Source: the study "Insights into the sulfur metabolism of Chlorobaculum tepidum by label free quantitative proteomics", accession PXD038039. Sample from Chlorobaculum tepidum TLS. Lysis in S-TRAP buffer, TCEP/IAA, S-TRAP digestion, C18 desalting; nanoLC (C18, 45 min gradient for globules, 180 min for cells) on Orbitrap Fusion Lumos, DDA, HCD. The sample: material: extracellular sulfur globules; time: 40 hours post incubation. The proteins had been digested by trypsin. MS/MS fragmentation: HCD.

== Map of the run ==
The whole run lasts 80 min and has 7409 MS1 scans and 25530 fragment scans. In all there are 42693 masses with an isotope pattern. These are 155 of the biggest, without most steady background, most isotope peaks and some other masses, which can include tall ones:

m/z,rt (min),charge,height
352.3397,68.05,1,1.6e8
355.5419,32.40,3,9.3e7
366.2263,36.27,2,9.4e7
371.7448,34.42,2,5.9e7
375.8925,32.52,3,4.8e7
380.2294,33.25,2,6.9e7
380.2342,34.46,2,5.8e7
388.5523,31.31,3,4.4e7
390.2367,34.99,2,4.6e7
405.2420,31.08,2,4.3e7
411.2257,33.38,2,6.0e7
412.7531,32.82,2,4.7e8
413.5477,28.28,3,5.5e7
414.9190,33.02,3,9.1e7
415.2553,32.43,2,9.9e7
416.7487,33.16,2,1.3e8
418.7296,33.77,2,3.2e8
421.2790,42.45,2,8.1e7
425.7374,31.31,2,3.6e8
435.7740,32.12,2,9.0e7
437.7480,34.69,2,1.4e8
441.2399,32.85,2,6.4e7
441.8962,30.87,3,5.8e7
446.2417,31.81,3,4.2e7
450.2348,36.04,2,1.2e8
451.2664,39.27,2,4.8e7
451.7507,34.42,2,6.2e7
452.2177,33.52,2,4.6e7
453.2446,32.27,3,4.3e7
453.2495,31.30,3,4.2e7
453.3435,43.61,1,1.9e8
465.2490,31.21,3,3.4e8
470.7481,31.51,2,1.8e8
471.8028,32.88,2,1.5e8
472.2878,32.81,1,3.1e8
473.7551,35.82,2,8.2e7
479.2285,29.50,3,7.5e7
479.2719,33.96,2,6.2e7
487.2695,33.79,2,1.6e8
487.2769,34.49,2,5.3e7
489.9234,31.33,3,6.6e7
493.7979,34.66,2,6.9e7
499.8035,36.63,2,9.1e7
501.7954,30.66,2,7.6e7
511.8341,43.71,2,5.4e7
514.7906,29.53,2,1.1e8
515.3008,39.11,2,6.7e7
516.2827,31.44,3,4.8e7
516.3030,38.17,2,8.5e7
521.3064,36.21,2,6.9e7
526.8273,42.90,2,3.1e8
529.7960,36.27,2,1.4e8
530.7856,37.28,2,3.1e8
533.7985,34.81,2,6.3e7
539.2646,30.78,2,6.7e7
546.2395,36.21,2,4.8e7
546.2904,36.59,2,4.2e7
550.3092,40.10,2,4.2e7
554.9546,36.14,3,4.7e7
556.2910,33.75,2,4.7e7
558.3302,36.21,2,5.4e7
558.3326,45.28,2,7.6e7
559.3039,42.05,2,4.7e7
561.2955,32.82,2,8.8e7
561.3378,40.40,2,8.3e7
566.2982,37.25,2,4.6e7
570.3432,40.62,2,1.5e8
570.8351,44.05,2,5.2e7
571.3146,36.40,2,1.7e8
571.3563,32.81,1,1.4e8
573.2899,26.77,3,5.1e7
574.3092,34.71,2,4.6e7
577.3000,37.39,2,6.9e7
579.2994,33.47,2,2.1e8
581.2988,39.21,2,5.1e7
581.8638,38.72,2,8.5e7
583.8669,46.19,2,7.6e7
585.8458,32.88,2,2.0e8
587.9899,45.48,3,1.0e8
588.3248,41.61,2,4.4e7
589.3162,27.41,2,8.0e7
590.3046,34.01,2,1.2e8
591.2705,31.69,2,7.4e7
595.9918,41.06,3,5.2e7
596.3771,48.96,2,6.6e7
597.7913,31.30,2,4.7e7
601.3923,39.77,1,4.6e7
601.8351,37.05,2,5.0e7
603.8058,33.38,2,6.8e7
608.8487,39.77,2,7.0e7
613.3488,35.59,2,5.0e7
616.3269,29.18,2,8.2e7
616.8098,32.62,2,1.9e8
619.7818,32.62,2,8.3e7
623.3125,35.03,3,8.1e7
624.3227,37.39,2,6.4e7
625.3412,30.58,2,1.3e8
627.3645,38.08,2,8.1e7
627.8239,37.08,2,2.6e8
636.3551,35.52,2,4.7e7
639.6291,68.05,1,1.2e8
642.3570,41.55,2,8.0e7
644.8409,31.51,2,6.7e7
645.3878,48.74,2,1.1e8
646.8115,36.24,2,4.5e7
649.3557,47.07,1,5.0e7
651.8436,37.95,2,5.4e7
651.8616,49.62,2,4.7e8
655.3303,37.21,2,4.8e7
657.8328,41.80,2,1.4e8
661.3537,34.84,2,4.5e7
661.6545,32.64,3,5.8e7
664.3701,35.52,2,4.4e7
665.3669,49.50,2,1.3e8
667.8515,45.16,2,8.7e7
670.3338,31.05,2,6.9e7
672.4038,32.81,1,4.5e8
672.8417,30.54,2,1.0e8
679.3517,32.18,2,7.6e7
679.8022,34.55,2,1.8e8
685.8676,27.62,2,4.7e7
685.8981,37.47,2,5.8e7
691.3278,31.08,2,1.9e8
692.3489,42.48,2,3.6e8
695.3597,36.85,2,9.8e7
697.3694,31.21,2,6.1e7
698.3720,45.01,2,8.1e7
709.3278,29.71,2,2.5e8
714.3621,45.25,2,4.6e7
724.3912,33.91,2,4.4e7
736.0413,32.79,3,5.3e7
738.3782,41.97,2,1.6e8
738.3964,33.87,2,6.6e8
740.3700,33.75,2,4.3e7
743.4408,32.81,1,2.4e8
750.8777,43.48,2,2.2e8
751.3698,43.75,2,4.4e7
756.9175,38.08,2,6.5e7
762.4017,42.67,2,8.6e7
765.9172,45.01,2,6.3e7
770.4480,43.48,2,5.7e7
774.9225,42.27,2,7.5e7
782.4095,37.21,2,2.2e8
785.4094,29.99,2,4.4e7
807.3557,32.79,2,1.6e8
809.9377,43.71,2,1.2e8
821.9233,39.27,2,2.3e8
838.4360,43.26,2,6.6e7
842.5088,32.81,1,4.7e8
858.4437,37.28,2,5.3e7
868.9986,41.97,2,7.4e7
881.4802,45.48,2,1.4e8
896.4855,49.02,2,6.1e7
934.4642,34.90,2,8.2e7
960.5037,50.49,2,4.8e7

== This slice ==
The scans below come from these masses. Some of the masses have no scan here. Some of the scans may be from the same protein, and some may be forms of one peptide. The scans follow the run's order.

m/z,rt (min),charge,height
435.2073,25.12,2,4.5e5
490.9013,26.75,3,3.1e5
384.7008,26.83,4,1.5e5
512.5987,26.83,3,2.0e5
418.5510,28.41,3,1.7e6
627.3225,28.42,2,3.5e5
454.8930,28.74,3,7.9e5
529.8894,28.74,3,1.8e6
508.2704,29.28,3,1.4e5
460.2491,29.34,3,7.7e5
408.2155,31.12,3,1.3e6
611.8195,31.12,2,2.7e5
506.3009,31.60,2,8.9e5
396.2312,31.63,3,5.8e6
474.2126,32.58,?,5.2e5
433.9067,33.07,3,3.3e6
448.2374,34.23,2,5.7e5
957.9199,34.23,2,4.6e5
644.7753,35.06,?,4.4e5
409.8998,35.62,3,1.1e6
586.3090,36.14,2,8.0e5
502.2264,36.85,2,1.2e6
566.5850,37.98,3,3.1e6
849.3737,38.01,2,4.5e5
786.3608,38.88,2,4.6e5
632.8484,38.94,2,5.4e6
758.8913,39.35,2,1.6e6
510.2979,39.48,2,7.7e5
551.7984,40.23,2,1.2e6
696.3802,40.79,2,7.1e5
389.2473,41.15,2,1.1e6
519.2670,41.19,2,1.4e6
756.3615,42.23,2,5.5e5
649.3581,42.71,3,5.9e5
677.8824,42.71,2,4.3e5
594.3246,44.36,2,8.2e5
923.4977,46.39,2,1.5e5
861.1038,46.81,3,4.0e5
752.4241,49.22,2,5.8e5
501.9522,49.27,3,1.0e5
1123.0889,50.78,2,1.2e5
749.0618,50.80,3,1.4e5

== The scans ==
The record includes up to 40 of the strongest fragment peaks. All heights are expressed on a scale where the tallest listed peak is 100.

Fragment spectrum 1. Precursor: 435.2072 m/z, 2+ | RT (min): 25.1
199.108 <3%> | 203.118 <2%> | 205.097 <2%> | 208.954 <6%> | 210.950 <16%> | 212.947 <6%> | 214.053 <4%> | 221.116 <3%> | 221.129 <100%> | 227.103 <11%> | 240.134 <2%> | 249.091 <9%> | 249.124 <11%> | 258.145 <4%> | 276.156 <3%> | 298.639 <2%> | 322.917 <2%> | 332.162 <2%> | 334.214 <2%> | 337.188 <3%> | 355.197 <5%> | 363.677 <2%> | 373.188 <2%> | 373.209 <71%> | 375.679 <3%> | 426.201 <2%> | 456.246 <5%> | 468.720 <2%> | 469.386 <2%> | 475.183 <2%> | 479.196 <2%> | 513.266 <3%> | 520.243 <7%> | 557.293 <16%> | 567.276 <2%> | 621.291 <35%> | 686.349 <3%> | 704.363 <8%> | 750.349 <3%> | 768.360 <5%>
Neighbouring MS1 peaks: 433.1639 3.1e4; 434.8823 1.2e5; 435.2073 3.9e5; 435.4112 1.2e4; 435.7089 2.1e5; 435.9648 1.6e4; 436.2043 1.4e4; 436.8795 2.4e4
Top candidate: TFTM[+15.9949]PEK
Posterior probability: 0.99
Fragment assignments: y2 276.156, y3 373.209, y4 520.243, y5 621.291, y6 768.360, b2 249.124, y2-18 258.145, y3-18 355.197, y4-64 456.246, y5-64 557.293, y6-64 704.363, y6-18 750.349, y6-18^2 375.679, b3-18 332.162, b4-18 479.196, a2 221.129, parent-18^2 426.201, int PE-28 199.108, int PE 227.103, int TM[+15.9949] 249.091, int TM[+15.9949]PE 475.183

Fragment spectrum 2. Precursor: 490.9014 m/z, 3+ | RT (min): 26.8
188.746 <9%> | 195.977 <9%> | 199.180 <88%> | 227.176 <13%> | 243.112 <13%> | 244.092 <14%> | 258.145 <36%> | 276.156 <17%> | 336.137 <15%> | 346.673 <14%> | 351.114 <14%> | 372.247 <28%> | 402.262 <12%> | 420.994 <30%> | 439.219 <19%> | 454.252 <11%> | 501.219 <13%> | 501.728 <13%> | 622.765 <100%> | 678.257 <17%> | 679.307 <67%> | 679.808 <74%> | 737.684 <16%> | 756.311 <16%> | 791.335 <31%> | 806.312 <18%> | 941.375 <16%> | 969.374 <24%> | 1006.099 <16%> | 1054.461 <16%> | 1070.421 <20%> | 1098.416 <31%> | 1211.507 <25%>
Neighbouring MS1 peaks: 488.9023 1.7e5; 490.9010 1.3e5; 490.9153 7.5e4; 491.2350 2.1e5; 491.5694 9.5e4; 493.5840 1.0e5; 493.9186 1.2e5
Top candidate: ILNEM[+31.9898]RDQYEK
Posterior probability: 0.85
Lower-ranked matches: anything else, probability 0.15
Fragment assignments: y2 276.156, y3 439.219, y7^2 501.219, y9^2 622.765, y10^2 679.307, b2 227.176, y2-18 258.145, a2 199.180, int NE 244.092, y10^2 M+1 679.808

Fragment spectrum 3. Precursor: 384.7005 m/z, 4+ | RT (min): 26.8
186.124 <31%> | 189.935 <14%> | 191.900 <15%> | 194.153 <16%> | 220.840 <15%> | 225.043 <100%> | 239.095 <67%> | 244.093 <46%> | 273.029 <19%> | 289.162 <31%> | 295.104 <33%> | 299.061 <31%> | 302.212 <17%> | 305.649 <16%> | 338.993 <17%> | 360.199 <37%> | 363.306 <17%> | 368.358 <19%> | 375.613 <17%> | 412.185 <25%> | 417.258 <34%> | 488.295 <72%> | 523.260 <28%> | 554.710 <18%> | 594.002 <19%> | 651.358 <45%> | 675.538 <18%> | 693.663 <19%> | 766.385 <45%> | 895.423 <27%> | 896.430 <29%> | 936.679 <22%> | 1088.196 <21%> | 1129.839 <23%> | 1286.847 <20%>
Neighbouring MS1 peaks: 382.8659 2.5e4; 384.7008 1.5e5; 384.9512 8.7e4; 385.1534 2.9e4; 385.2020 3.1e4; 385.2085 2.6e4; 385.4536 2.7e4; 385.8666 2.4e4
Top candidate: IGKDQVEDYANRK
Posterior probability: 0.90
Fragment assignments: y3 417.258, y4 488.295, y5 651.358, y6 766.385, y7 895.423, y7 M+1 896.430

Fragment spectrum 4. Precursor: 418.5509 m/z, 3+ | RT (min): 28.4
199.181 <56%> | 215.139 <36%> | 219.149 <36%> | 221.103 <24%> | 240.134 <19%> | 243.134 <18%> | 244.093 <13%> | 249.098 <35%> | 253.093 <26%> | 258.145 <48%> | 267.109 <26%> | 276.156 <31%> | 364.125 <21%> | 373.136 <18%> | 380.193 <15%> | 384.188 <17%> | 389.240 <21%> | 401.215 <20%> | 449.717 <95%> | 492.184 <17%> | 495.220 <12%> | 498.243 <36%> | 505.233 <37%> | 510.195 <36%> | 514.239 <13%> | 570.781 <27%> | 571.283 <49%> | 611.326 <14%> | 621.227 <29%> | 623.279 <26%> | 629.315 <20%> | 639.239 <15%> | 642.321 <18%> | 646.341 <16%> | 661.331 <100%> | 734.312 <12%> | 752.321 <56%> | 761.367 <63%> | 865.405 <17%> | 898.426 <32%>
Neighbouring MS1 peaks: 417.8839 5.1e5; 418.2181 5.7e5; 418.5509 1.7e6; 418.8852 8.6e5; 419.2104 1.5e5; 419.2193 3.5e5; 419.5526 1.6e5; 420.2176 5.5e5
Top candidate: LLEHDQELEK
Posterior probability: 0.99
Fragment assignments: y2 276.156, y3 389.240, y5 646.341, y6 761.367, y7 898.426, y7^2 449.717, y8^2 514.239, y9^2 570.781, b7 865.405, y2-18 258.145, y5-17 629.315, y8-18^2 505.233, a2 199.181, int DQE 373.136, int LEH 380.193, int LEHD 495.220, int EHDQ 510.195

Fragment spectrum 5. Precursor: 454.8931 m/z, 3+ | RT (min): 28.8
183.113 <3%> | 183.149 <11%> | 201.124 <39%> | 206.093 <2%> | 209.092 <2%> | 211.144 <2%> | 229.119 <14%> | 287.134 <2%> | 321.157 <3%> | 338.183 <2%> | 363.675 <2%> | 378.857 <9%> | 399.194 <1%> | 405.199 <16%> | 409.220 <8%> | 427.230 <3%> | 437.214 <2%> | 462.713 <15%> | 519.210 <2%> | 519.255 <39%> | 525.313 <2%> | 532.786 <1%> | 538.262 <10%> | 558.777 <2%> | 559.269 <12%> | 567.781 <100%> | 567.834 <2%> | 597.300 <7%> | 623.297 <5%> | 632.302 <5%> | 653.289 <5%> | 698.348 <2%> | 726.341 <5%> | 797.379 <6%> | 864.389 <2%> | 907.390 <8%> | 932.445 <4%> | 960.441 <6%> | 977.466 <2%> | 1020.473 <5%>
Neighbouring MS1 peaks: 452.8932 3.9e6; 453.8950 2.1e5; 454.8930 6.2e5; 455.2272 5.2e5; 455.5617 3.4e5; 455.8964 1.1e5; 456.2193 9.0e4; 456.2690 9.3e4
Top candidate: VEPLDRDEAYR
Posterior probability: 0.99
Fragment assignments: y2 338.183, y3 409.220, y4 538.262, y5 653.289, y6^2 405.199, y7^2 462.713, y8^2 519.255, y9^2 567.781, y9^3 378.857, y10^2 632.302, b2 229.119, y2-17 321.157, y7-17 907.390, y8-17 1020.473, y9-18^2 558.777, y9-17^2 559.269, y10-18^2 623.297, a2 201.124, int PL-28 183.149, int PL 211.144, int PLDRD 597.300, int PLDRDE 726.341

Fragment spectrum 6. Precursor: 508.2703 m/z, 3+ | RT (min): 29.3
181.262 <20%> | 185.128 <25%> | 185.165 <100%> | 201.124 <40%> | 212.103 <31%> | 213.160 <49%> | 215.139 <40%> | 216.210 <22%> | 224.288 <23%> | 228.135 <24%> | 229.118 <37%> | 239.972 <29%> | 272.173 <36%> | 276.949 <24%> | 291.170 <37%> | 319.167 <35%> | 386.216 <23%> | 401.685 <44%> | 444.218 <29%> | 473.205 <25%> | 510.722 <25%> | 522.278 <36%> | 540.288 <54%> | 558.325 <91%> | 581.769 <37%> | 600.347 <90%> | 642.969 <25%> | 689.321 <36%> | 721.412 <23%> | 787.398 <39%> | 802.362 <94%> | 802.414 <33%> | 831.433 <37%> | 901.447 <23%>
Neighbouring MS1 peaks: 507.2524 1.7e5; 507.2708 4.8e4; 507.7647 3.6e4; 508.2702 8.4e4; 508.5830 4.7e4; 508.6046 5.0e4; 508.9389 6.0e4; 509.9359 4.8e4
Top candidate: no peptide assigned

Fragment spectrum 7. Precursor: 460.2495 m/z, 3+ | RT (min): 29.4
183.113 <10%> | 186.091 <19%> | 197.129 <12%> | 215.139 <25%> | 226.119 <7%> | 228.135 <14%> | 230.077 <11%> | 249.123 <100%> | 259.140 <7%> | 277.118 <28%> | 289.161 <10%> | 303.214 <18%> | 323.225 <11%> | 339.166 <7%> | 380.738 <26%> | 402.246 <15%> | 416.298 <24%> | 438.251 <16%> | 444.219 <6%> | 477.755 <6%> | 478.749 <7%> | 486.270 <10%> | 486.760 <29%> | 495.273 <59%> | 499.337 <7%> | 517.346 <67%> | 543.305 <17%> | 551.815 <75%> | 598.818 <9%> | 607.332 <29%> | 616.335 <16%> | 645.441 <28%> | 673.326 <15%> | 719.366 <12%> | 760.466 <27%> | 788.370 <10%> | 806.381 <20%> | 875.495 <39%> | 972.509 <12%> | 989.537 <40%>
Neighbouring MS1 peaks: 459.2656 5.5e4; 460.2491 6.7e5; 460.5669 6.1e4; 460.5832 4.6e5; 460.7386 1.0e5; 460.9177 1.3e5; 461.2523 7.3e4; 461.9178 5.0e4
Top candidate: FELNDDKTIKR
Posterior probability: 0.99
Fragment assignments: y2 303.214, y3 416.298, y4 517.346, y5 645.441, y5^2 323.225, y6 760.466, y6^2 380.738, y7 875.495, y7^2 438.251, y8 989.537, y8^2 495.273, y9^2 551.815, y10^2 616.335, b2 277.118, y4-18 499.337, y8-17 972.509, y8-18^2 486.270, y8-17^2 486.760, y9-17^2 543.305, y10-18^2 607.332, a2 249.123, int TI-18 197.129, int TI 215.139, int LN 228.135, int ND 230.077

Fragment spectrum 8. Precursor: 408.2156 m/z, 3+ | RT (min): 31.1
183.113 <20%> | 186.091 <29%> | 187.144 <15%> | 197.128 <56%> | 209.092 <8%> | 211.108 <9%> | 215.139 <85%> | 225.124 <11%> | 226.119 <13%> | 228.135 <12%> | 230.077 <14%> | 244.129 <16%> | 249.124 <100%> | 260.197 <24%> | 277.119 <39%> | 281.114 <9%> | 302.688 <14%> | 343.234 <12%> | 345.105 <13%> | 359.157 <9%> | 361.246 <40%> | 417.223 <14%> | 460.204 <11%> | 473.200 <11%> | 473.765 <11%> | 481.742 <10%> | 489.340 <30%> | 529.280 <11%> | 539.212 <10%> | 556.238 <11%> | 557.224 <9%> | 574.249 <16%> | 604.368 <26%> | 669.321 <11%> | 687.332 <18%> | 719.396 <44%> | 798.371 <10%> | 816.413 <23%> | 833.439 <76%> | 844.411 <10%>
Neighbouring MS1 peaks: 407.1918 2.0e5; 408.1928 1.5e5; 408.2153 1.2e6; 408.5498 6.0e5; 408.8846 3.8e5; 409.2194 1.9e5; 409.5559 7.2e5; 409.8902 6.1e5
Relative to scan 7, this peptide measures about 156.10 Da lighter. The peaks in common include scan 7's b2. Shifted by that mass, divided by the ion's charge: scan 7's y3 to 260.197 (y2 here), y4 to 361.246 (y3 here), y5 to 489.340 (y4 here), y6 to 604.368 (y5 here), y6^2 to 302.688 (y5^2 here).
Top candidate: FELNDDKTIK
Posterior probability: 0.99
Fragment assignments: y2 260.197, y3 361.246, y4 489.340, y5 604.368, y5^2 302.688, y6 719.396, y7 833.439, y7^2 417.223, y8^2 473.765, b2 277.119, y3-18 343.234, y7-17 816.413, y9-18^2 529.280, a2 249.124, int TI-28 187.144, int TI-18 197.128, int TI 215.139, int LN 228.135, int ND 230.077, int DK 244.129, int NDD 345.105, int DDK 359.157, int DDKT 460.204, int NDDK 473.200

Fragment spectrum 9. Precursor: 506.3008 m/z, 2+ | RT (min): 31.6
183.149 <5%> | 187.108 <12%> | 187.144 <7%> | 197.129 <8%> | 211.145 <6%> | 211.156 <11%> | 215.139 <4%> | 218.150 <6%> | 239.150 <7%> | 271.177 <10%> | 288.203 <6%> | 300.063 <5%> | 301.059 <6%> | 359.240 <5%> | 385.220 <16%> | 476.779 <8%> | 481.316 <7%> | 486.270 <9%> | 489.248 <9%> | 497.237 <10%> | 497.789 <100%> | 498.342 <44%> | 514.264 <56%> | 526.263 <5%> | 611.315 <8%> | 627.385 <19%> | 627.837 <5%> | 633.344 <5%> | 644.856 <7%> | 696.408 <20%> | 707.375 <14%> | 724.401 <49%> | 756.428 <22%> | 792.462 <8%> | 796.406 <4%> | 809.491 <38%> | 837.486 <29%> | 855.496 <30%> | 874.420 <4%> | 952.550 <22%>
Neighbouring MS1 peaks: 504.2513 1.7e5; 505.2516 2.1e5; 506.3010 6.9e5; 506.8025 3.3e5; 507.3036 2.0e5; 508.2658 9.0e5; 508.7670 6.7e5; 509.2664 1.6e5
Top candidate: RVEEPLIR
Posterior probability: 0.99
Fragment assignments: y2 288.203, y4 498.342, y5 627.385, y6 756.428, y7 855.496, b3 385.220, b4 514.264, b5 611.315, b6 724.401, b7 837.486, y2-17 271.177, y4-17 481.316, b2-17 239.150, b4-17 497.237, b6-17 707.375, a4 486.270, a6 696.408, a7 809.491, parent-17^2 497.789, int PL-28 183.149, int PL 211.145

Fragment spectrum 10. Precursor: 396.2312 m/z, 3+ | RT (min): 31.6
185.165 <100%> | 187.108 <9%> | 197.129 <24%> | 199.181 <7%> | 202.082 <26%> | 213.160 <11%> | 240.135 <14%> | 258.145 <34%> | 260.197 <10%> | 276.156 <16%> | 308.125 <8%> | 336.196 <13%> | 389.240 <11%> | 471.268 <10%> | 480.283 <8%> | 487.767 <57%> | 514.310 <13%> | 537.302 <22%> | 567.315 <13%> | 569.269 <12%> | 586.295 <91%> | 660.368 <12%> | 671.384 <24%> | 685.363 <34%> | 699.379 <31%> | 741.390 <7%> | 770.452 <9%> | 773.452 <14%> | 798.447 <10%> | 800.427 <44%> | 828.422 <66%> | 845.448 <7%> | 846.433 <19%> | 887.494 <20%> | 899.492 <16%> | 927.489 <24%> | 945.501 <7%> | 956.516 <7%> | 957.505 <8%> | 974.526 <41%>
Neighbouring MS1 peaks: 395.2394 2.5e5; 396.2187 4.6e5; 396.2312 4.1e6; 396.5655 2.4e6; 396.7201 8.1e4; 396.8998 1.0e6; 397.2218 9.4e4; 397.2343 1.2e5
Top candidate: LVSNIRDIEK
Posterior probability: 0.99
Fragment assignments: y2 276.156, y3 389.240, y5 660.368, y6 773.452, y7 887.494, y8 974.526, y8^2 487.767, y9^2 537.302, b2 213.160, b7 798.447, y2-18 258.145, y8-18 956.516, y8-17 957.505, a2 185.165, a7 770.452, int SNIR 471.268

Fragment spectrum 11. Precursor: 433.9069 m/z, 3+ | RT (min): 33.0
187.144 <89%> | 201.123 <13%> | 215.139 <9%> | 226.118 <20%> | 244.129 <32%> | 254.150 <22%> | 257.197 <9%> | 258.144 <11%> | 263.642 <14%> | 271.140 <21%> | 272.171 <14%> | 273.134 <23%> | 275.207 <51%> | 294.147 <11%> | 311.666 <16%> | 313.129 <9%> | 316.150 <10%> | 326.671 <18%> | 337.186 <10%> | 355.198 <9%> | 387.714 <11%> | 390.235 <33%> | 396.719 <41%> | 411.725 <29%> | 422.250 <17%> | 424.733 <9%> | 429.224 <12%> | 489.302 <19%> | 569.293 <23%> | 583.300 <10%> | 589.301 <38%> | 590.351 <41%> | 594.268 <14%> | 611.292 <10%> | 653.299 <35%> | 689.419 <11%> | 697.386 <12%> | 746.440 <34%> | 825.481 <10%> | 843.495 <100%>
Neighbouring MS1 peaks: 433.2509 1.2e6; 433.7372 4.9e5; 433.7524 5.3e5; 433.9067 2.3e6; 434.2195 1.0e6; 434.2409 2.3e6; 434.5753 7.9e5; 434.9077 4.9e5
Top candidate: VGNWPGVTVDKK
Posterior probability: 0.99
Fragment assignments: y2 275.207, y3 390.235, y4 489.302, y5 590.351, y6 689.419, y7 746.440, y8 843.495, y8^2 422.250, b3 271.140, b6 611.292, y2-18 257.197, y8-18 825.481, b6-17 594.268, a6 583.300, int PGV 254.150, int GVT 258.144, int TVD 316.150, int PGVT 355.198, int PGVTVD 569.293

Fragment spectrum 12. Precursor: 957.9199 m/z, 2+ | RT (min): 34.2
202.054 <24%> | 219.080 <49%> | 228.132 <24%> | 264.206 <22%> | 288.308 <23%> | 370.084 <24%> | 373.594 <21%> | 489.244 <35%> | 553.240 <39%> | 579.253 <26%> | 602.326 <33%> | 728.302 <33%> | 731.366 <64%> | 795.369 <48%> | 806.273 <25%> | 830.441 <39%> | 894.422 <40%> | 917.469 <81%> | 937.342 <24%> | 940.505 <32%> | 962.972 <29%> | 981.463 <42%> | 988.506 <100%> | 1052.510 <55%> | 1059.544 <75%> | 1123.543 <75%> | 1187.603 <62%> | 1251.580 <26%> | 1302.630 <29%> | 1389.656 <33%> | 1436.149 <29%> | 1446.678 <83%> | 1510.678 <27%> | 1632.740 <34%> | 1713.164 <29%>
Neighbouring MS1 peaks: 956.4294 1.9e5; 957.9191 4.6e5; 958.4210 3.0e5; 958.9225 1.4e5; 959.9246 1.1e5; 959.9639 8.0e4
Top candidate: AM[+15.9949]WGSDQAASVEISGM[+15.9949]SR
Posterior probability: 0.99
Fragment assignments: y5 553.240, y7 795.369, y8 894.422, y9 981.463, y10 1052.510, y11 1123.543, y12 1251.580, y15 1510.678, b2 219.080, y5-64 489.244, y6-64 602.326, y7-64 731.366, y8-64 830.441, y9-64 917.469, y10-64 988.506, y11-64 1059.544, y12-64 1187.603, y13-64 1302.630, y14-64 1389.656, y15-64 1446.678, b7-64 728.302

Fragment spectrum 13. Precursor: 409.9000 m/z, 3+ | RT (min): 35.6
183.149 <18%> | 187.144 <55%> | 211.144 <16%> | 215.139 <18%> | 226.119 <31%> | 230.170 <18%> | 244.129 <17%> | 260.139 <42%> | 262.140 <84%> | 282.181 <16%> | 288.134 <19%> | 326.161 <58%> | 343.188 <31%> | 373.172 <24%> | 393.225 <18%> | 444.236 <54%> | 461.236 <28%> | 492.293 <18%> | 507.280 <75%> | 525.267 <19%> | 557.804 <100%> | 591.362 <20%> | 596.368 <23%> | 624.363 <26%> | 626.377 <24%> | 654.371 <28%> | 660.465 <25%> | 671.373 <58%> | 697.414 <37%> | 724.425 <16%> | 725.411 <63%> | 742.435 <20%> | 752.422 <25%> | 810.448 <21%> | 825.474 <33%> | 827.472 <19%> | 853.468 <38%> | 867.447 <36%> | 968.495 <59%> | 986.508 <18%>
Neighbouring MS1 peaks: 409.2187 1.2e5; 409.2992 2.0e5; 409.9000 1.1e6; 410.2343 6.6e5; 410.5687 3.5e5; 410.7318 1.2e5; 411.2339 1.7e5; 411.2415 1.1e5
Top candidate: ITWRPLAQDK
Posterior probability: 0.99
Fragment assignments: y2 262.140, y4 461.236, y6 671.373, y7 827.472, y8^2 507.280, y9^2 557.804, b2 215.139, b5 654.371, y2-18 244.129, y3-17 373.172, y7-17 810.448, a2 187.144, a5 626.377, int PLA 282.181, int TWR 444.236, int PLAQD 525.267

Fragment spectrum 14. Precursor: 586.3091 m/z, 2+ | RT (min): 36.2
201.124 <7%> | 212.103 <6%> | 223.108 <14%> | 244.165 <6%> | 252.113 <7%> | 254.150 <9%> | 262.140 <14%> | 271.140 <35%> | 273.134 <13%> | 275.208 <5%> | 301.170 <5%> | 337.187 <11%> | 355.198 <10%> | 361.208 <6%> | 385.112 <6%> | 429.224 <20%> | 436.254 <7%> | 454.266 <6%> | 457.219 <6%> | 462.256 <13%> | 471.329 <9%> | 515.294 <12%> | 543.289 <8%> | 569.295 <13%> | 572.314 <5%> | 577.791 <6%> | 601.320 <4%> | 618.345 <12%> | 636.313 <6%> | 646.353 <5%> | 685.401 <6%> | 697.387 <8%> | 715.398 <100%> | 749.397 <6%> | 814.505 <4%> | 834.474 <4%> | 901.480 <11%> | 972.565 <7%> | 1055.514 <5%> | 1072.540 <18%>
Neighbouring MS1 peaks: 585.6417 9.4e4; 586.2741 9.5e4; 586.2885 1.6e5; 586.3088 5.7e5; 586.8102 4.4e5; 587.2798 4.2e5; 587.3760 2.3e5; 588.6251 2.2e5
Relative to scan 11, the neutral mass is about 128.10 Da lighter. Recurring here: that scan's b3. Moved by the same mass: that scan's y3 to 262.140 (y2 here), y4 to 361.208 (y3 here), y5 to 462.256 (y4 here), y7 to 618.345 (y6 here), y8 to 715.398 (y7 here).
Top candidate: VGNWPGVTVDK
Posterior probability: 0.99
Fragment assignments: y2 262.140, y3 361.208, y4 462.256, y6 618.345, y7 715.398, y8 901.480, y10 1072.540, b3 271.140, b4 457.219, y6-17 601.320, y7-18 697.387, y10-17 1055.514, a4 429.224, parent-17^2 577.791, int VT 201.124, int PGV 254.150, int PGVT 355.198, int PGVTV 454.266, int PGVTVD 569.295

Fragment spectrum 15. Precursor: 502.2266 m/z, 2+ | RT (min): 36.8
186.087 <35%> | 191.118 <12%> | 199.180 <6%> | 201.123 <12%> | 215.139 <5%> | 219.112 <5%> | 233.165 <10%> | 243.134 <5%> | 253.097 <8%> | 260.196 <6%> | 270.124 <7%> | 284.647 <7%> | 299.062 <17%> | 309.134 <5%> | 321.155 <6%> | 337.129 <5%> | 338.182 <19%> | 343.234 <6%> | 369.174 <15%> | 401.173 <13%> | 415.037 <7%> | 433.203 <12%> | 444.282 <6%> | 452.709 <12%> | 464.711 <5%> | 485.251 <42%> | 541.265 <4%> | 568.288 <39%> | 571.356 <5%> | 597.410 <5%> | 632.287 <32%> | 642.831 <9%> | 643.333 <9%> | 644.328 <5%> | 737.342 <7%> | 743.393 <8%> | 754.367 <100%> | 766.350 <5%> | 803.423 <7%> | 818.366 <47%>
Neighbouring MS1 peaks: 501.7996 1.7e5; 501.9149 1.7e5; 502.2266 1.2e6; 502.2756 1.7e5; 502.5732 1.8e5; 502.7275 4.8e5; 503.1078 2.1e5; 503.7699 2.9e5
Top candidate: GQWM[+15.9949]FYR
Posterior probability: 0.99
Fragment assignments: y2 338.182, y3 485.251, y4 632.287, y5 818.366, b2 186.087, y2-17 321.155, y4-64 568.288, y5-64 754.367, y5-17^2 401.173

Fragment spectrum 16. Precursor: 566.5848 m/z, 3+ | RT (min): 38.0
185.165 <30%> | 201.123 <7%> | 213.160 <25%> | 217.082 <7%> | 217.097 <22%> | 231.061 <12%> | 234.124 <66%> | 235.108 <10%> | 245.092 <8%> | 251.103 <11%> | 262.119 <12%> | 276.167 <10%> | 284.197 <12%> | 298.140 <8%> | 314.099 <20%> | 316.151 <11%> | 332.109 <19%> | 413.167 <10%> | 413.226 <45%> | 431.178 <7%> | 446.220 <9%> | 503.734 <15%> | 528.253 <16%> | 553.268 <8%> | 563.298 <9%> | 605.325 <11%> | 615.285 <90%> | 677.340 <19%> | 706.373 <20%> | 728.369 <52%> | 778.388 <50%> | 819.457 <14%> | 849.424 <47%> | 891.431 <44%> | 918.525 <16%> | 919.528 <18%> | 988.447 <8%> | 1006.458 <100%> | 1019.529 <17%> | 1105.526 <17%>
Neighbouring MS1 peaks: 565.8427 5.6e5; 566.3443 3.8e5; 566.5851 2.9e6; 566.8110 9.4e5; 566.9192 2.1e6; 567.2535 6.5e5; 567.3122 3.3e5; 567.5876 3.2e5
Top candidate: NFDDTVDYLSDHTR
Posterior probability: 0.99
Fragment assignments: y2 276.167, y3 413.226, y4 528.253, y5 615.285, y6 728.369, y7 891.431, y7^2 446.220, y8 1006.458, y8^2 503.734, y9 1105.526, y9^2 553.268, b2 262.119, y8-18 988.447, b2-17 245.092, a2 234.124, int TV 201.123, int DT 217.082, int DD 231.061, int DTV-18 298.140, int DDT-18 314.099, int DTV 316.151, int DDT 332.109, int DDTV 431.178

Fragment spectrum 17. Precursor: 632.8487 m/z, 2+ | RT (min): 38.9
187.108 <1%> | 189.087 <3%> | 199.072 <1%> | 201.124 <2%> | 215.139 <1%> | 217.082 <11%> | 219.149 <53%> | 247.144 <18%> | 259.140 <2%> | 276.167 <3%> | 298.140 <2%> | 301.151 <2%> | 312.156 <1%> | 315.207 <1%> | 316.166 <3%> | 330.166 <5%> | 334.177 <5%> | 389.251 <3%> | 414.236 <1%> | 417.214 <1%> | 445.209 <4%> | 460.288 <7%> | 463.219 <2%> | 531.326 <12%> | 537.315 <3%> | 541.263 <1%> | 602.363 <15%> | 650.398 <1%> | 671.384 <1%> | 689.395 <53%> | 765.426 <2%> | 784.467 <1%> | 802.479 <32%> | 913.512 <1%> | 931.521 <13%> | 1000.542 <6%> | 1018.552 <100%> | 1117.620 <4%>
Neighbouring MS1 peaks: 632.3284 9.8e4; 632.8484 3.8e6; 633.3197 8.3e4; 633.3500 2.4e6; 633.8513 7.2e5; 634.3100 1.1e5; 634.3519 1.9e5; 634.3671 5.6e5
Top candidate: FVSELSAAAITR
Posterior probability: 0.99
Fragment assignments: y2 276.167, y3 389.251, y4 460.288, y5 531.326, y6 602.363, y7 689.395, y8 802.479, y9 931.521, y10 1018.552, y11 1117.620, b2 247.144, b3 334.177, b4 463.219, y2-17 259.140, y7-18 671.384, y8-18 784.467, y9-18 913.512, y10-18 1000.542, b3-18 316.166, b4-18 445.209, a2 219.149, int VS 187.108, int SE-28 189.087, int SE-18 199.072, int LS 201.124, int IT 215.139, int SE 217.082, int SAAA 301.151, int SEL-18 312.156, int SEL 330.166

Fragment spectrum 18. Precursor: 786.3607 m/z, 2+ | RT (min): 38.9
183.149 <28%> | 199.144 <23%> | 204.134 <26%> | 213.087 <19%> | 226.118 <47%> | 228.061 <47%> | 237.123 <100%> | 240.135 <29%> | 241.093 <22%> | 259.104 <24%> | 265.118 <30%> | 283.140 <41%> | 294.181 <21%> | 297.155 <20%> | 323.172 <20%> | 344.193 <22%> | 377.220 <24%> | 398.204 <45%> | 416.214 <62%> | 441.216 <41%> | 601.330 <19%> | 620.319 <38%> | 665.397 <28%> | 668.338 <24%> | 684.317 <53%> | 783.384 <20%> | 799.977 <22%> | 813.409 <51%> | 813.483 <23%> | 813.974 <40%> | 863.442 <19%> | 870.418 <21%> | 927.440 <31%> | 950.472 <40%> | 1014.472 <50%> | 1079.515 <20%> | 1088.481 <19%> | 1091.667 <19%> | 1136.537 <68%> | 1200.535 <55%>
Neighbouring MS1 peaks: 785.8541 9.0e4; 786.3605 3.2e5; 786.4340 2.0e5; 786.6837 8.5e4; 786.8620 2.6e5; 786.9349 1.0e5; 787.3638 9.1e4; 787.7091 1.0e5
Top candidate: GGGSLGESGSVGWM[+15.9949]FK
Posterior probability: 0.99
Fragment assignments: y2 294.181, y3 441.216, y5 684.317, y6 783.384, y7 870.418, y8 927.440, y9 1014.472, y11 1200.535, b4 259.104, y3-64 377.220, y5-64 620.319, y8-64 863.442, y9-64 950.472, y10-64 1079.515, y11-64 1136.537, b4-18 241.093
Another precursor seems to contribute: LEGRPDLKPLPLPQAPPQPQGVPDGKPDGK (4+, m/z 786.18): y2 204.134, y4 416.214, y6 601.330, b6 668.338, y8 813.409

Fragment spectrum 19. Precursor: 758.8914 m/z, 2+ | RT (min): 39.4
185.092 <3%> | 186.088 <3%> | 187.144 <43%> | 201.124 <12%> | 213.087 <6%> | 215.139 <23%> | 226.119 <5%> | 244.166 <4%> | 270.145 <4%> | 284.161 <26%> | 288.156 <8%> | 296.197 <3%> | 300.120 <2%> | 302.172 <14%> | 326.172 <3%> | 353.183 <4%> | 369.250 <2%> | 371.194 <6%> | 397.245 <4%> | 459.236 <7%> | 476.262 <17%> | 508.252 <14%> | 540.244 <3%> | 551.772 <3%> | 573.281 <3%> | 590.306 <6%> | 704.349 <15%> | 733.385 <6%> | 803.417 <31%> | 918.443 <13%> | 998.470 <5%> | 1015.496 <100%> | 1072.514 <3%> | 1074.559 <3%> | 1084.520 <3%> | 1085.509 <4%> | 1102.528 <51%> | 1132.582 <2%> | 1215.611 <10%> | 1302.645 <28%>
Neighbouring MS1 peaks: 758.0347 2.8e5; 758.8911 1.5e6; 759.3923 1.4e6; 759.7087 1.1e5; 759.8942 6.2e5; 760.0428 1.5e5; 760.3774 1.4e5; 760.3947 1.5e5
Top candidate: TLSLSPDVNNPGFR
Posterior probability: 0.99
Fragment assignments: y4 476.262, y5 590.306, y6 704.349, y7 803.417, y8 918.443, y9 1015.496, y9^2 508.252, y10 1102.528, y10^2 551.772, y11 1215.611, y12 1302.645, b2 215.139, b3 302.172, y4-17 459.236, y5-17 573.281, y9-17 998.470, y10-18 1084.520, y10-17 1085.509, b3-18 284.161, b4-18 397.245, a2 187.144, int SP 185.092, int LS 201.124, int PD 213.087, int SLS-18 270.145, int SLS 288.156, int SPD 300.120, int PDVNN 540.244

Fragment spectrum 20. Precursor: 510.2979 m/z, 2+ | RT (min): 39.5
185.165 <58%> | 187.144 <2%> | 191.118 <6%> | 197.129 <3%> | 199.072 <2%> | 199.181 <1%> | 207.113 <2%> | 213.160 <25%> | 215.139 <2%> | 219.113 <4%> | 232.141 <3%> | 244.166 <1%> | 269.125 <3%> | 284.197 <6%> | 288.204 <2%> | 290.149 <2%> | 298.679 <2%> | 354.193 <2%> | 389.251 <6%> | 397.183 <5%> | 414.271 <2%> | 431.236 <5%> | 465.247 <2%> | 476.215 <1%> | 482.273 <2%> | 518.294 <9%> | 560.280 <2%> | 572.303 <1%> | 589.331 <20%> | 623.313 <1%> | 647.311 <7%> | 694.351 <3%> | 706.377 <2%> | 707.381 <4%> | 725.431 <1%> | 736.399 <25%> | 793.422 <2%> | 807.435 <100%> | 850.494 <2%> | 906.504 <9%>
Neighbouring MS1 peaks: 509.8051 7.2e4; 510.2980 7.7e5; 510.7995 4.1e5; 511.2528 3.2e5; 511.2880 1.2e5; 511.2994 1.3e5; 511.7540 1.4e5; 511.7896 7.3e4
Top candidate: LVAFAETIR
Posterior probability: 0.99
Fragment assignments: y2 288.204, y3 389.251, y4 518.294, y5 589.331, y6 736.399, y7 807.435, y8 906.504, b2 213.160, b3 284.197, y5-17 572.303, a2 185.165, int TI-28 187.144, int AF-28 191.118, int TI-18 197.129, int TI 215.139, int AF 219.113, int AFA 290.149

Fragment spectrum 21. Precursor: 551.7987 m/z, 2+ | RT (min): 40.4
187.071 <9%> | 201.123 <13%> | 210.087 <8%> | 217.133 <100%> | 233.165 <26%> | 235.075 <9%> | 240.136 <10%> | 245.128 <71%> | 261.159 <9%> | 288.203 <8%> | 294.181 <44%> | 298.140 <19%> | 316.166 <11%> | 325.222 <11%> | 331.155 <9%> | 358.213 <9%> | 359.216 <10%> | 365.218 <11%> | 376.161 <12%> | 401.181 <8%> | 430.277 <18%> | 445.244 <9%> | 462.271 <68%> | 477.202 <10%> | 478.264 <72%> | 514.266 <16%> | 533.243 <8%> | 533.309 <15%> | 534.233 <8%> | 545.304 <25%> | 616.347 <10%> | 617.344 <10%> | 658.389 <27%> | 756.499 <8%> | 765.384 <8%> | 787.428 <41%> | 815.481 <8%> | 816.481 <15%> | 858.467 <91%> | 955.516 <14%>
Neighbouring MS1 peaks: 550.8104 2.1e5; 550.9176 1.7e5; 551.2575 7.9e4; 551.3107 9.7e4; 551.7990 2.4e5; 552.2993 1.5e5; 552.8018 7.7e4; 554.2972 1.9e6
Top candidate: FPAELDAAIR
Posterior probability: 0.99
Fragment assignments: y2 288.203, y4 430.277, y5 545.304, y6 658.389, y7 787.428, y8 858.467, y9 955.516, y9^2 478.264, b2 245.128, b3 316.166, a2 217.133, int DA 187.071, int PAE 298.140

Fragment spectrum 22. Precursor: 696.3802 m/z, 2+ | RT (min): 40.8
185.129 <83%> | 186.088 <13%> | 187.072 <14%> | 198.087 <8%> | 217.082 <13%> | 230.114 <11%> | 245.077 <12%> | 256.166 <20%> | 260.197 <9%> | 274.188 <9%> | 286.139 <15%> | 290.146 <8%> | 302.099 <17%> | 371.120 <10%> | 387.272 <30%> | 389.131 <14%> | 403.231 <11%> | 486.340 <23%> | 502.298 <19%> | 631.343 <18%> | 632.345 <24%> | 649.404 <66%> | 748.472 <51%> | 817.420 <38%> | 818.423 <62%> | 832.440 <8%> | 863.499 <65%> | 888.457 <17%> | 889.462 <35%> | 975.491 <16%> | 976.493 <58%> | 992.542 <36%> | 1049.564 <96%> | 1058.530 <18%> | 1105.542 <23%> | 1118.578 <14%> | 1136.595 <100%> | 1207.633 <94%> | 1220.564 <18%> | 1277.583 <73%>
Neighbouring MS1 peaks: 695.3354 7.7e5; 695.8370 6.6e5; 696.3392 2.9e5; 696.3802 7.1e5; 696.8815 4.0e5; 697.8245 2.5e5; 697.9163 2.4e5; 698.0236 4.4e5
Top candidate: LAASGEDVYVLVR
Posterior probability: 0.99
Fragment assignments: y2 274.188, y3 387.272, y4 486.340, y5 649.404, y6 748.472, y7 863.499, y8 992.542, y9 1049.564, y10 1136.595, y11 1207.633, b2 185.129, b3 256.166, b11 1118.578, int GE 187.072, int ED-28 217.082, int AAS 230.114, int ED 245.077, int GED 302.099, int SGED 389.131

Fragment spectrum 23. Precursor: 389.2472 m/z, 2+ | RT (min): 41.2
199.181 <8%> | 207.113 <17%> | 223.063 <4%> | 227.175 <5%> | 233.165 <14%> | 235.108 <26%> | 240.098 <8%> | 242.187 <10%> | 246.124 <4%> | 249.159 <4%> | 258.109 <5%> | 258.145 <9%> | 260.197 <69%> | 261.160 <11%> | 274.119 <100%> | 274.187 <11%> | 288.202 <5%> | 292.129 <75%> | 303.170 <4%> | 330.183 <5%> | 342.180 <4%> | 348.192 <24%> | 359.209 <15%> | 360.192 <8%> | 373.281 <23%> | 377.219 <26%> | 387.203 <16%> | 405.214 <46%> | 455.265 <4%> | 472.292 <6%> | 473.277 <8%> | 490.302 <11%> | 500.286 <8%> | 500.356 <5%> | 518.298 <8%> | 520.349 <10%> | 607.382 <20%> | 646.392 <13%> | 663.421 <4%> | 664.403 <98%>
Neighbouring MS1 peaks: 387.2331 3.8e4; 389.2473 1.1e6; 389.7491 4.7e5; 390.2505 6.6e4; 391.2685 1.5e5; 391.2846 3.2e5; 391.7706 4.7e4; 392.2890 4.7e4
Top candidate: LGSFLLK
Posterior probability: 0.99
Fragment assignments: y2 260.197, y3 373.281, y4 520.349, y5 607.382, y6 664.403, b3 258.145, b4 405.214, b5 518.298, y2-18 242.187, y6-18 646.392, b4-18 387.203, b5-18 500.286, a4 377.219, a5 490.302, int LL-28 199.181, int SF-28 207.113, int LL 227.175, int FL-28 233.165, int SF 235.108, int FL 261.160, int GSF-18 274.119, int GSF 292.129, int SFL-18 330.183, int SFL 348.192

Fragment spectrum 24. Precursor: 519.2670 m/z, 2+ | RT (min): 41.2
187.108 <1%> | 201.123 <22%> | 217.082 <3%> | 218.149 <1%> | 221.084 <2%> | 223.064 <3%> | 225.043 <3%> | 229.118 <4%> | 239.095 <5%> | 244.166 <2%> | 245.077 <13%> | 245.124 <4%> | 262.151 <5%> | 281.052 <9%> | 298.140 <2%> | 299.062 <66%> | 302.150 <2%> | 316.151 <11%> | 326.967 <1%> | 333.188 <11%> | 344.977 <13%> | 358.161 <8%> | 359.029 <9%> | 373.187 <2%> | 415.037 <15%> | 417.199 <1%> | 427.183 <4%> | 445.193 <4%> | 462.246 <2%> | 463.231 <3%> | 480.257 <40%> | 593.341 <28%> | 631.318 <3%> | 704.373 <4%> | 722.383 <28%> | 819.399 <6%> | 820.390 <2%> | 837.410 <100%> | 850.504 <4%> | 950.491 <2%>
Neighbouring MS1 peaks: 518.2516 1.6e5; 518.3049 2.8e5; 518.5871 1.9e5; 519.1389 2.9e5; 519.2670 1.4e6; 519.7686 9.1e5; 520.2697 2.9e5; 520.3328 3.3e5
Top candidate: SLDELFASR
Posterior probability: 0.99
Fragment assignments: y2 262.151, y3 333.188, y4 480.257, y5 593.341, y6 722.383, y7 837.410, y8 950.491, b2 201.123, b3 316.151, b4 445.193, y2-17 245.124, y4-18 462.246, y4-17 463.231, y6-18 704.373, y7-18 819.399, y7-17 820.390, b3-18 298.140, b4-18 427.183, a4 417.199, int DE-28 217.082, int LD 229.118, int DE 245.077, int LDE 358.161

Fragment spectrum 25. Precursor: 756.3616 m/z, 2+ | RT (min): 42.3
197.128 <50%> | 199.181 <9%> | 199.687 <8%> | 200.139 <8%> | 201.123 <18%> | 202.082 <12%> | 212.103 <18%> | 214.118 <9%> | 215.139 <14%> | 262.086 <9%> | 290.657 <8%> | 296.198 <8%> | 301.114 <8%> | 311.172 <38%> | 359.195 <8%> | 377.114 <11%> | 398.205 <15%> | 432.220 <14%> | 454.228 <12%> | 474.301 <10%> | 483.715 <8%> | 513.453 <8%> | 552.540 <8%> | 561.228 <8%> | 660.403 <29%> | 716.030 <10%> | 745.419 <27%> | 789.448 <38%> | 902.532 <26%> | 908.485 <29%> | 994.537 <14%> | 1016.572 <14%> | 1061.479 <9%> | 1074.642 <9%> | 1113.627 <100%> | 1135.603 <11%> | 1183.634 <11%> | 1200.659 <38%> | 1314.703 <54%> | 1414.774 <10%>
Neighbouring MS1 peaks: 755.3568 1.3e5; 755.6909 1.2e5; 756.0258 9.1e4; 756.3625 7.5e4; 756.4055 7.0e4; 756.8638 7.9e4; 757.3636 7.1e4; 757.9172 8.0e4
Top candidate: M[+15.9949]NDNLYSLIEQR
Posterior probability: 0.90
Fragment assignments: y3 432.220, y6 745.419, y7 908.485, y9 1135.603, b2 262.086, b3 377.114

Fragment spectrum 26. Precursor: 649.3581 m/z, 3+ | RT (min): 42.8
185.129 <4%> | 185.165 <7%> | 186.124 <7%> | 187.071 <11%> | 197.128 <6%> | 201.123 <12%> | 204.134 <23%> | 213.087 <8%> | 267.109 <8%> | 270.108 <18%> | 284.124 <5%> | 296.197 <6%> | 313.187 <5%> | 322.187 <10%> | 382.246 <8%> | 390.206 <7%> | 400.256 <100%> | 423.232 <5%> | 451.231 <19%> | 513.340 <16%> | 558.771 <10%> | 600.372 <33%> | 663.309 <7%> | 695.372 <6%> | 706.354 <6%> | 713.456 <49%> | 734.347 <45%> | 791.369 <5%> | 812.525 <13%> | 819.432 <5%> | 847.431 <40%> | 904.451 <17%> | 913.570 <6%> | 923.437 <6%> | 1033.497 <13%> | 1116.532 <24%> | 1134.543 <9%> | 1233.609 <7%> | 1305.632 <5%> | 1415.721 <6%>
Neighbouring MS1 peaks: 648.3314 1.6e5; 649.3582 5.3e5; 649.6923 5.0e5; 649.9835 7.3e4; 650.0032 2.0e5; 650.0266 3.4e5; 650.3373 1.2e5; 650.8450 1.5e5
Top candidate: LAHEPDAIGETVISIPVGK
Posterior probability: 0.99
Fragment assignments: y2 204.134, y4 400.256, y5 513.340, y6 600.372, y7 713.456, y8 812.525, y9 913.570, b2 185.129, b3 322.187, b4 451.231, b6 663.309, b7 734.347, b8 847.431, b9 904.451, b10 1033.497, b11 1134.543, b12 1233.609, y2-18 186.124, y4-18 382.246, b11-18 1116.532, b11-18^2 558.771, b14-18 1415.721, a4 423.232, a7 706.354, a8 819.432, int DA 187.071, int PV 197.128, int TV 201.123, int PD 213.087, int HE 267.109, int PDA 284.124

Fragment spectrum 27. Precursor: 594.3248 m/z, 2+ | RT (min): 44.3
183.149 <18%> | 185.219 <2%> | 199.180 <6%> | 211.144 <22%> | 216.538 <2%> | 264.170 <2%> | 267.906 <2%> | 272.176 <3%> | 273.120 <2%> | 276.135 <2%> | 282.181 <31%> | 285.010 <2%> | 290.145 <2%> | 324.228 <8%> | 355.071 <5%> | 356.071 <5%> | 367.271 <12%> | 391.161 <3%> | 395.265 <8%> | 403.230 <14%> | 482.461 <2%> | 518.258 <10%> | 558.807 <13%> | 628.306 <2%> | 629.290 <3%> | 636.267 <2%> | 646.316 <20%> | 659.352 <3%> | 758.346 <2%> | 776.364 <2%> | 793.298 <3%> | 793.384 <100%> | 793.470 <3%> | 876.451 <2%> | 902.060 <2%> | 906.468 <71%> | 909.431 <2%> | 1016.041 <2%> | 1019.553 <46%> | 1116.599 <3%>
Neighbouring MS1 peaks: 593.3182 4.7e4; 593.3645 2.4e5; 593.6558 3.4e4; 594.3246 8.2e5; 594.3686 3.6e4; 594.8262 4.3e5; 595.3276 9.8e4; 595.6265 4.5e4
Top candidate: APLIFQDLDR
Posterior probability: 0.99
Fragment assignments: y2 290.145, y3 403.230, y4 518.258, y5 646.316, y6 793.384, y7 906.468, y8 1019.553, y9 1116.599, y9^2 558.807, b3 282.181, b4 395.265, y2-17 273.120, y5-18 628.306, y5-17 629.290, y6-17 776.364, b3-18 264.170, a4 367.271, int PL-28 183.149, int PL 211.144, int FQ 276.135, int PLI 324.228, int FQD 391.161

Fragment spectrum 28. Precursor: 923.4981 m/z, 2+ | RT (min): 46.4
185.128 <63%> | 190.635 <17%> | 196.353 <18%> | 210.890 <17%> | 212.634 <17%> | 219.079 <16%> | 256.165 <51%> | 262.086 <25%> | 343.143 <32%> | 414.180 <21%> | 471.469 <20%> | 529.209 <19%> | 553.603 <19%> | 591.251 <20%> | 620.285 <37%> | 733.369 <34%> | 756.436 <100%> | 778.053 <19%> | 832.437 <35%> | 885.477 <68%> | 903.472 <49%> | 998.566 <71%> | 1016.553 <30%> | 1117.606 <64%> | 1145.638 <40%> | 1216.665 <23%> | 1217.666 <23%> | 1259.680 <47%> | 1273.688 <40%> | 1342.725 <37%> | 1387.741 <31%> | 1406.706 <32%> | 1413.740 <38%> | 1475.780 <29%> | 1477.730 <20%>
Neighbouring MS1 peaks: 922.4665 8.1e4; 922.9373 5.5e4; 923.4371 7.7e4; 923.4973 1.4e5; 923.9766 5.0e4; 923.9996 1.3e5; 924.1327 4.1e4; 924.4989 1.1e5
Top candidate: AIALAM[+15.9949]NFIEPNVISAR
Posterior probability: 0.99
Fragment assignments: y7 756.436, y8 885.477, y9 998.566, y10 1145.638, y11 1259.680, y12 1406.706, y13 1477.730, b2 185.128, b3 256.165, y13-64 1413.740, int AM[+15.9949] 219.079, int M[+15.9949]N 262.086

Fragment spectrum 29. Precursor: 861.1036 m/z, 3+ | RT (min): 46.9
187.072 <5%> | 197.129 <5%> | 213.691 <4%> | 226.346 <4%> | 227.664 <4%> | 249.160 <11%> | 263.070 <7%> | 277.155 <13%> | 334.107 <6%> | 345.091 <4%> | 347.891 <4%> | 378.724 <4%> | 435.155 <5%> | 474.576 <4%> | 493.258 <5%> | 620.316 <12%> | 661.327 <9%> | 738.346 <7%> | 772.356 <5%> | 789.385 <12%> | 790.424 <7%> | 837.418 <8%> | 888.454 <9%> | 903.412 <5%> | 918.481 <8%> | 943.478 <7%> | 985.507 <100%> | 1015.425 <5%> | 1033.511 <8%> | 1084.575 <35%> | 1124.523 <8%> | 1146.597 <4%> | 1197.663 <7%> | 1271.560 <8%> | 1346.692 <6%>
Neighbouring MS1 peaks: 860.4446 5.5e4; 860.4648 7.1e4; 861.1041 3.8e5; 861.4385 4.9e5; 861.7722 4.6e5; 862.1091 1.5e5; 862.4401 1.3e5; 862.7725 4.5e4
Top candidate: YLFEGQVTADM[+15.9949]LIVPVQQEQTR
Posterior probability: 0.99
Fragment assignments: y5 661.327, y6 789.385, y7 888.454, y8 985.507, y8^2 493.258, y9 1084.575, y10 1197.663, b2 277.155, b6 738.346, b7 837.418, b10 1124.523, b11 1271.560, y6-17 772.356, a2 249.160, int EG 187.072, int VP 197.129, int DM[+15.9949] 263.070, int ADM[+15.9949] 334.107, int TADM[+15.9949] 435.155

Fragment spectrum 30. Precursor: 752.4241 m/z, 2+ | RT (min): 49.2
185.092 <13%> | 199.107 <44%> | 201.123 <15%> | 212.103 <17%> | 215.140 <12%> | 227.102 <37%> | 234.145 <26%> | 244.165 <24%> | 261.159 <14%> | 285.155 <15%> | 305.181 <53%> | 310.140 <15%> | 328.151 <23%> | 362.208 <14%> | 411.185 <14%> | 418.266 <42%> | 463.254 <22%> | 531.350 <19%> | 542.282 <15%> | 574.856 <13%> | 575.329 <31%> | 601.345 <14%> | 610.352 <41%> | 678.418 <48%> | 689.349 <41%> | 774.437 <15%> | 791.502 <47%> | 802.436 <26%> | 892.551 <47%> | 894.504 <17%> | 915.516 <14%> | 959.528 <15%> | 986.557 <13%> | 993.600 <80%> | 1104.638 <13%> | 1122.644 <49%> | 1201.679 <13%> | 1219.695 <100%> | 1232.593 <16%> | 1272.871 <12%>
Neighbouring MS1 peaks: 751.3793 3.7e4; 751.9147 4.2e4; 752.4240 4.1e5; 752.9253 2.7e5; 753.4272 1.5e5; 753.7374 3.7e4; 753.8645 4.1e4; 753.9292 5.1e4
Top candidate: GLNPETTLFIIASK
Posterior probability: 0.99
Fragment assignments: y2 234.145, y3 305.181, y4 418.266, y5 531.350, y6 678.418, y7 791.502, y8 892.551, y9 993.600, y10 1122.644, y11 1219.695, y11^2 610.352, b3 285.155, y10-18 1104.638, y11-18 1201.679, y11-18^2 601.345, int PE-28 199.107, int NP 212.103, int TL 215.140, int PE 227.102, int LF 261.159, int PET-18 310.140, int PET 328.151, int TLF 362.208, int TTLF 463.254, int PETTL 542.282, int PETTLF 689.349

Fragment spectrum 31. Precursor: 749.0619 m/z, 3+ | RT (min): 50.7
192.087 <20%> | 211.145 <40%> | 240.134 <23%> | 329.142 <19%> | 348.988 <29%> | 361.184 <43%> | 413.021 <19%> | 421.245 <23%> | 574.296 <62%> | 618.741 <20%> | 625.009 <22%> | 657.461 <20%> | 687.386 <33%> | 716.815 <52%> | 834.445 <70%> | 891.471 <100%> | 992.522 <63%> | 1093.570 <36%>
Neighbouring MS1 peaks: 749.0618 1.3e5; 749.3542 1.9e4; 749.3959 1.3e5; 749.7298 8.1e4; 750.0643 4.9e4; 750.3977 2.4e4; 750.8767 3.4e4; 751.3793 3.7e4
Top candidate: LSGLEPLVVDETTGFINVGER
Posterior probability: 0.90
Fragment assignments: y3 361.184, y5 574.296, y6 687.386, y7 834.445, y8 891.471, y9 992.522, y10 1093.570, b3-18 240.134, int PL 211.145

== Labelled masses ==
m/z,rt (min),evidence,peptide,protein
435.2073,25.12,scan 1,TFTM[+15.9949]PEK,DUF1997 domain-containing protein (Q8KG46)
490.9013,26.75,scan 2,ILNEM[+31.9898]RDQYEK,"KRT14 of Homo sapiens (or a close relative), a contaminant"
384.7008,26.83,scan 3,IGKDQVEDYANRK,metH
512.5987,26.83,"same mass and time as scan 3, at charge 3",IGKDQVEDYANRK,metH
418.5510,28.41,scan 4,LLEHDQELEK,feoB-1
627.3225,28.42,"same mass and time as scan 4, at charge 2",LLEHDQELEK,feoB-1
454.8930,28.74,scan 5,VEPLDRDEAYR,DUF1997 domain-containing protein (Q8KG46)
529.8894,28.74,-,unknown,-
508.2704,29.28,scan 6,unknown,-
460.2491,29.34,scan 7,FELNDDKTIKR,Zeta-carotene desaturase (Q8KCK1)
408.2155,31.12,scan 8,FELNDDKTIK,Zeta-carotene desaturase (Q8KCK1)
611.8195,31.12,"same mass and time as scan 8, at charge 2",FELNDDKTIK,Zeta-carotene desaturase (Q8KCK1)
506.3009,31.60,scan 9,RVEEPLIR,"Transcriptional regulator, NusG/RfaH family (Q8KER2)"
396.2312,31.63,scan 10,LVSNIRDIEK,Sialic acid synthase (Q8KE65)
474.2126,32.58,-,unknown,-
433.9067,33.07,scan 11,VGNWPGVTVDKK,feoB-1
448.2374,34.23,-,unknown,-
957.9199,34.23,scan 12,AM[+15.9949]WGSDQAASVEISGM[+15.9949]SR,Sialic acid synthase (Q8KE65)
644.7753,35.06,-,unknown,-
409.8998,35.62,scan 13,ITWRPLAQDK,DUF1997 domain-containing protein (Q8KG46)
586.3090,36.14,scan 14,VGNWPGVTVDK,feoB-1
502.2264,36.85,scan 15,GQWM[+15.9949]FYR,DUF1997 domain-containing protein (Q8KG46)
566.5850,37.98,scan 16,NFDDTVDYLSDHTR,DUF1997 domain-containing protein (Q8KG46)
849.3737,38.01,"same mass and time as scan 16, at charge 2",NFDDTVDYLSDHTR,DUF1997 domain-containing protein (Q8KG46)
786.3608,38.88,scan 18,GGGSLGESGSVGWM[+15.9949]FK,CT1665
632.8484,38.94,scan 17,FVSELSAAAITR,feoB-1
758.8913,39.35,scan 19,TLSLSPDVNNPGFR,metH
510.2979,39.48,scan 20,LVAFAETIR,metH
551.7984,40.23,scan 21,FPAELDAAIR,feoB-1
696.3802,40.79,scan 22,LAASGEDVYVLVR,3-beta hydroxysteroid dehydrogenase/isomerase family protein (Q8KDL0)
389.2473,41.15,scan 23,LGSFLLK,feoB-1
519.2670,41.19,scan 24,SLDELFASR,Glycogen phosphorylase family protein (Q8KC30)
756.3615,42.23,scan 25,M[+15.9949]NDNLYSLIEQR,metH
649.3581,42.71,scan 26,LAHEPDAIGETVISIPVGK,"Transcriptional regulator, NusG/RfaH family (Q8KER2)"
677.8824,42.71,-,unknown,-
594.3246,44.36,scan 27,APLIFQDLDR,Glycogen phosphorylase family protein (Q8KC30)
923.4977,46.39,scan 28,AIALAM[+15.9949]NFIEPNVISAR,Zeta-carotene desaturase (Q8KCK1)
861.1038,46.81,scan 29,YLFEGQVTADM[+15.9949]LIVPVQQEQTR,DUF1997 domain-containing protein (Q8KG46)
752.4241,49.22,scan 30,GLNPETTLFIIASK,pgi
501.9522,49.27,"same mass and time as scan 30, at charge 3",GLNPETTLFIIASK,pgi
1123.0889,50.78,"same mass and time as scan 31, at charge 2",LSGLEPLVVDETTGFINVGER,metH
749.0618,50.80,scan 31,LSGLEPLVVDETTGFINVGER,metH

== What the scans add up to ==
- Scans 1, 5, 13, 15, 16 and 29: 6 peptides of DUF1997 domain-containing protein (CT0122, Q8KG46). These scans cover residues 12-32, 43-53 and 108-146 of its 204 residues.
- Scans 3, 19, 20, 25 and 31: 5 peptides of Methionine synthase (metH, Q8KBD1). These scans cover residues 1-12, 136-149, 340-360, 629-637 and 1196-1208 of its 1228 residues.
- Scans 4, 11, 14, 17, 21 and 23: 6 peptides of Ferrous iron transport protein B (feoB-1, Q8KBP3). These scans cover residues 47-58, 194-203, 227-236, 272-283 and 529-535 of its 791 residues.
- Scans 7, 8 and 28: 3 peptides of Zeta-carotene desaturase (CT1414, Q8KCK1). These scans cover residues 168-184 and 237-247 of its 453 residues.
- Scans 9 and 26: 2 peptides of Transcriptional regulator, NusG/RfaH family (CT0622, Q8KER2). These scans cover residues 52-59 and 105-123 of its 200 residues.
- Scans 10 and 12: 2 peptides of Sialic acid synthase (CT0825, Q8KE65). These scans cover residues 230-257 of its 280 residues.
- Scans 24 and 27: 2 peptides of Glycogen phosphorylase family protein (CT1596, Q8KC30). These scans cover residues 418-426 and 506-515 of its 707 residues.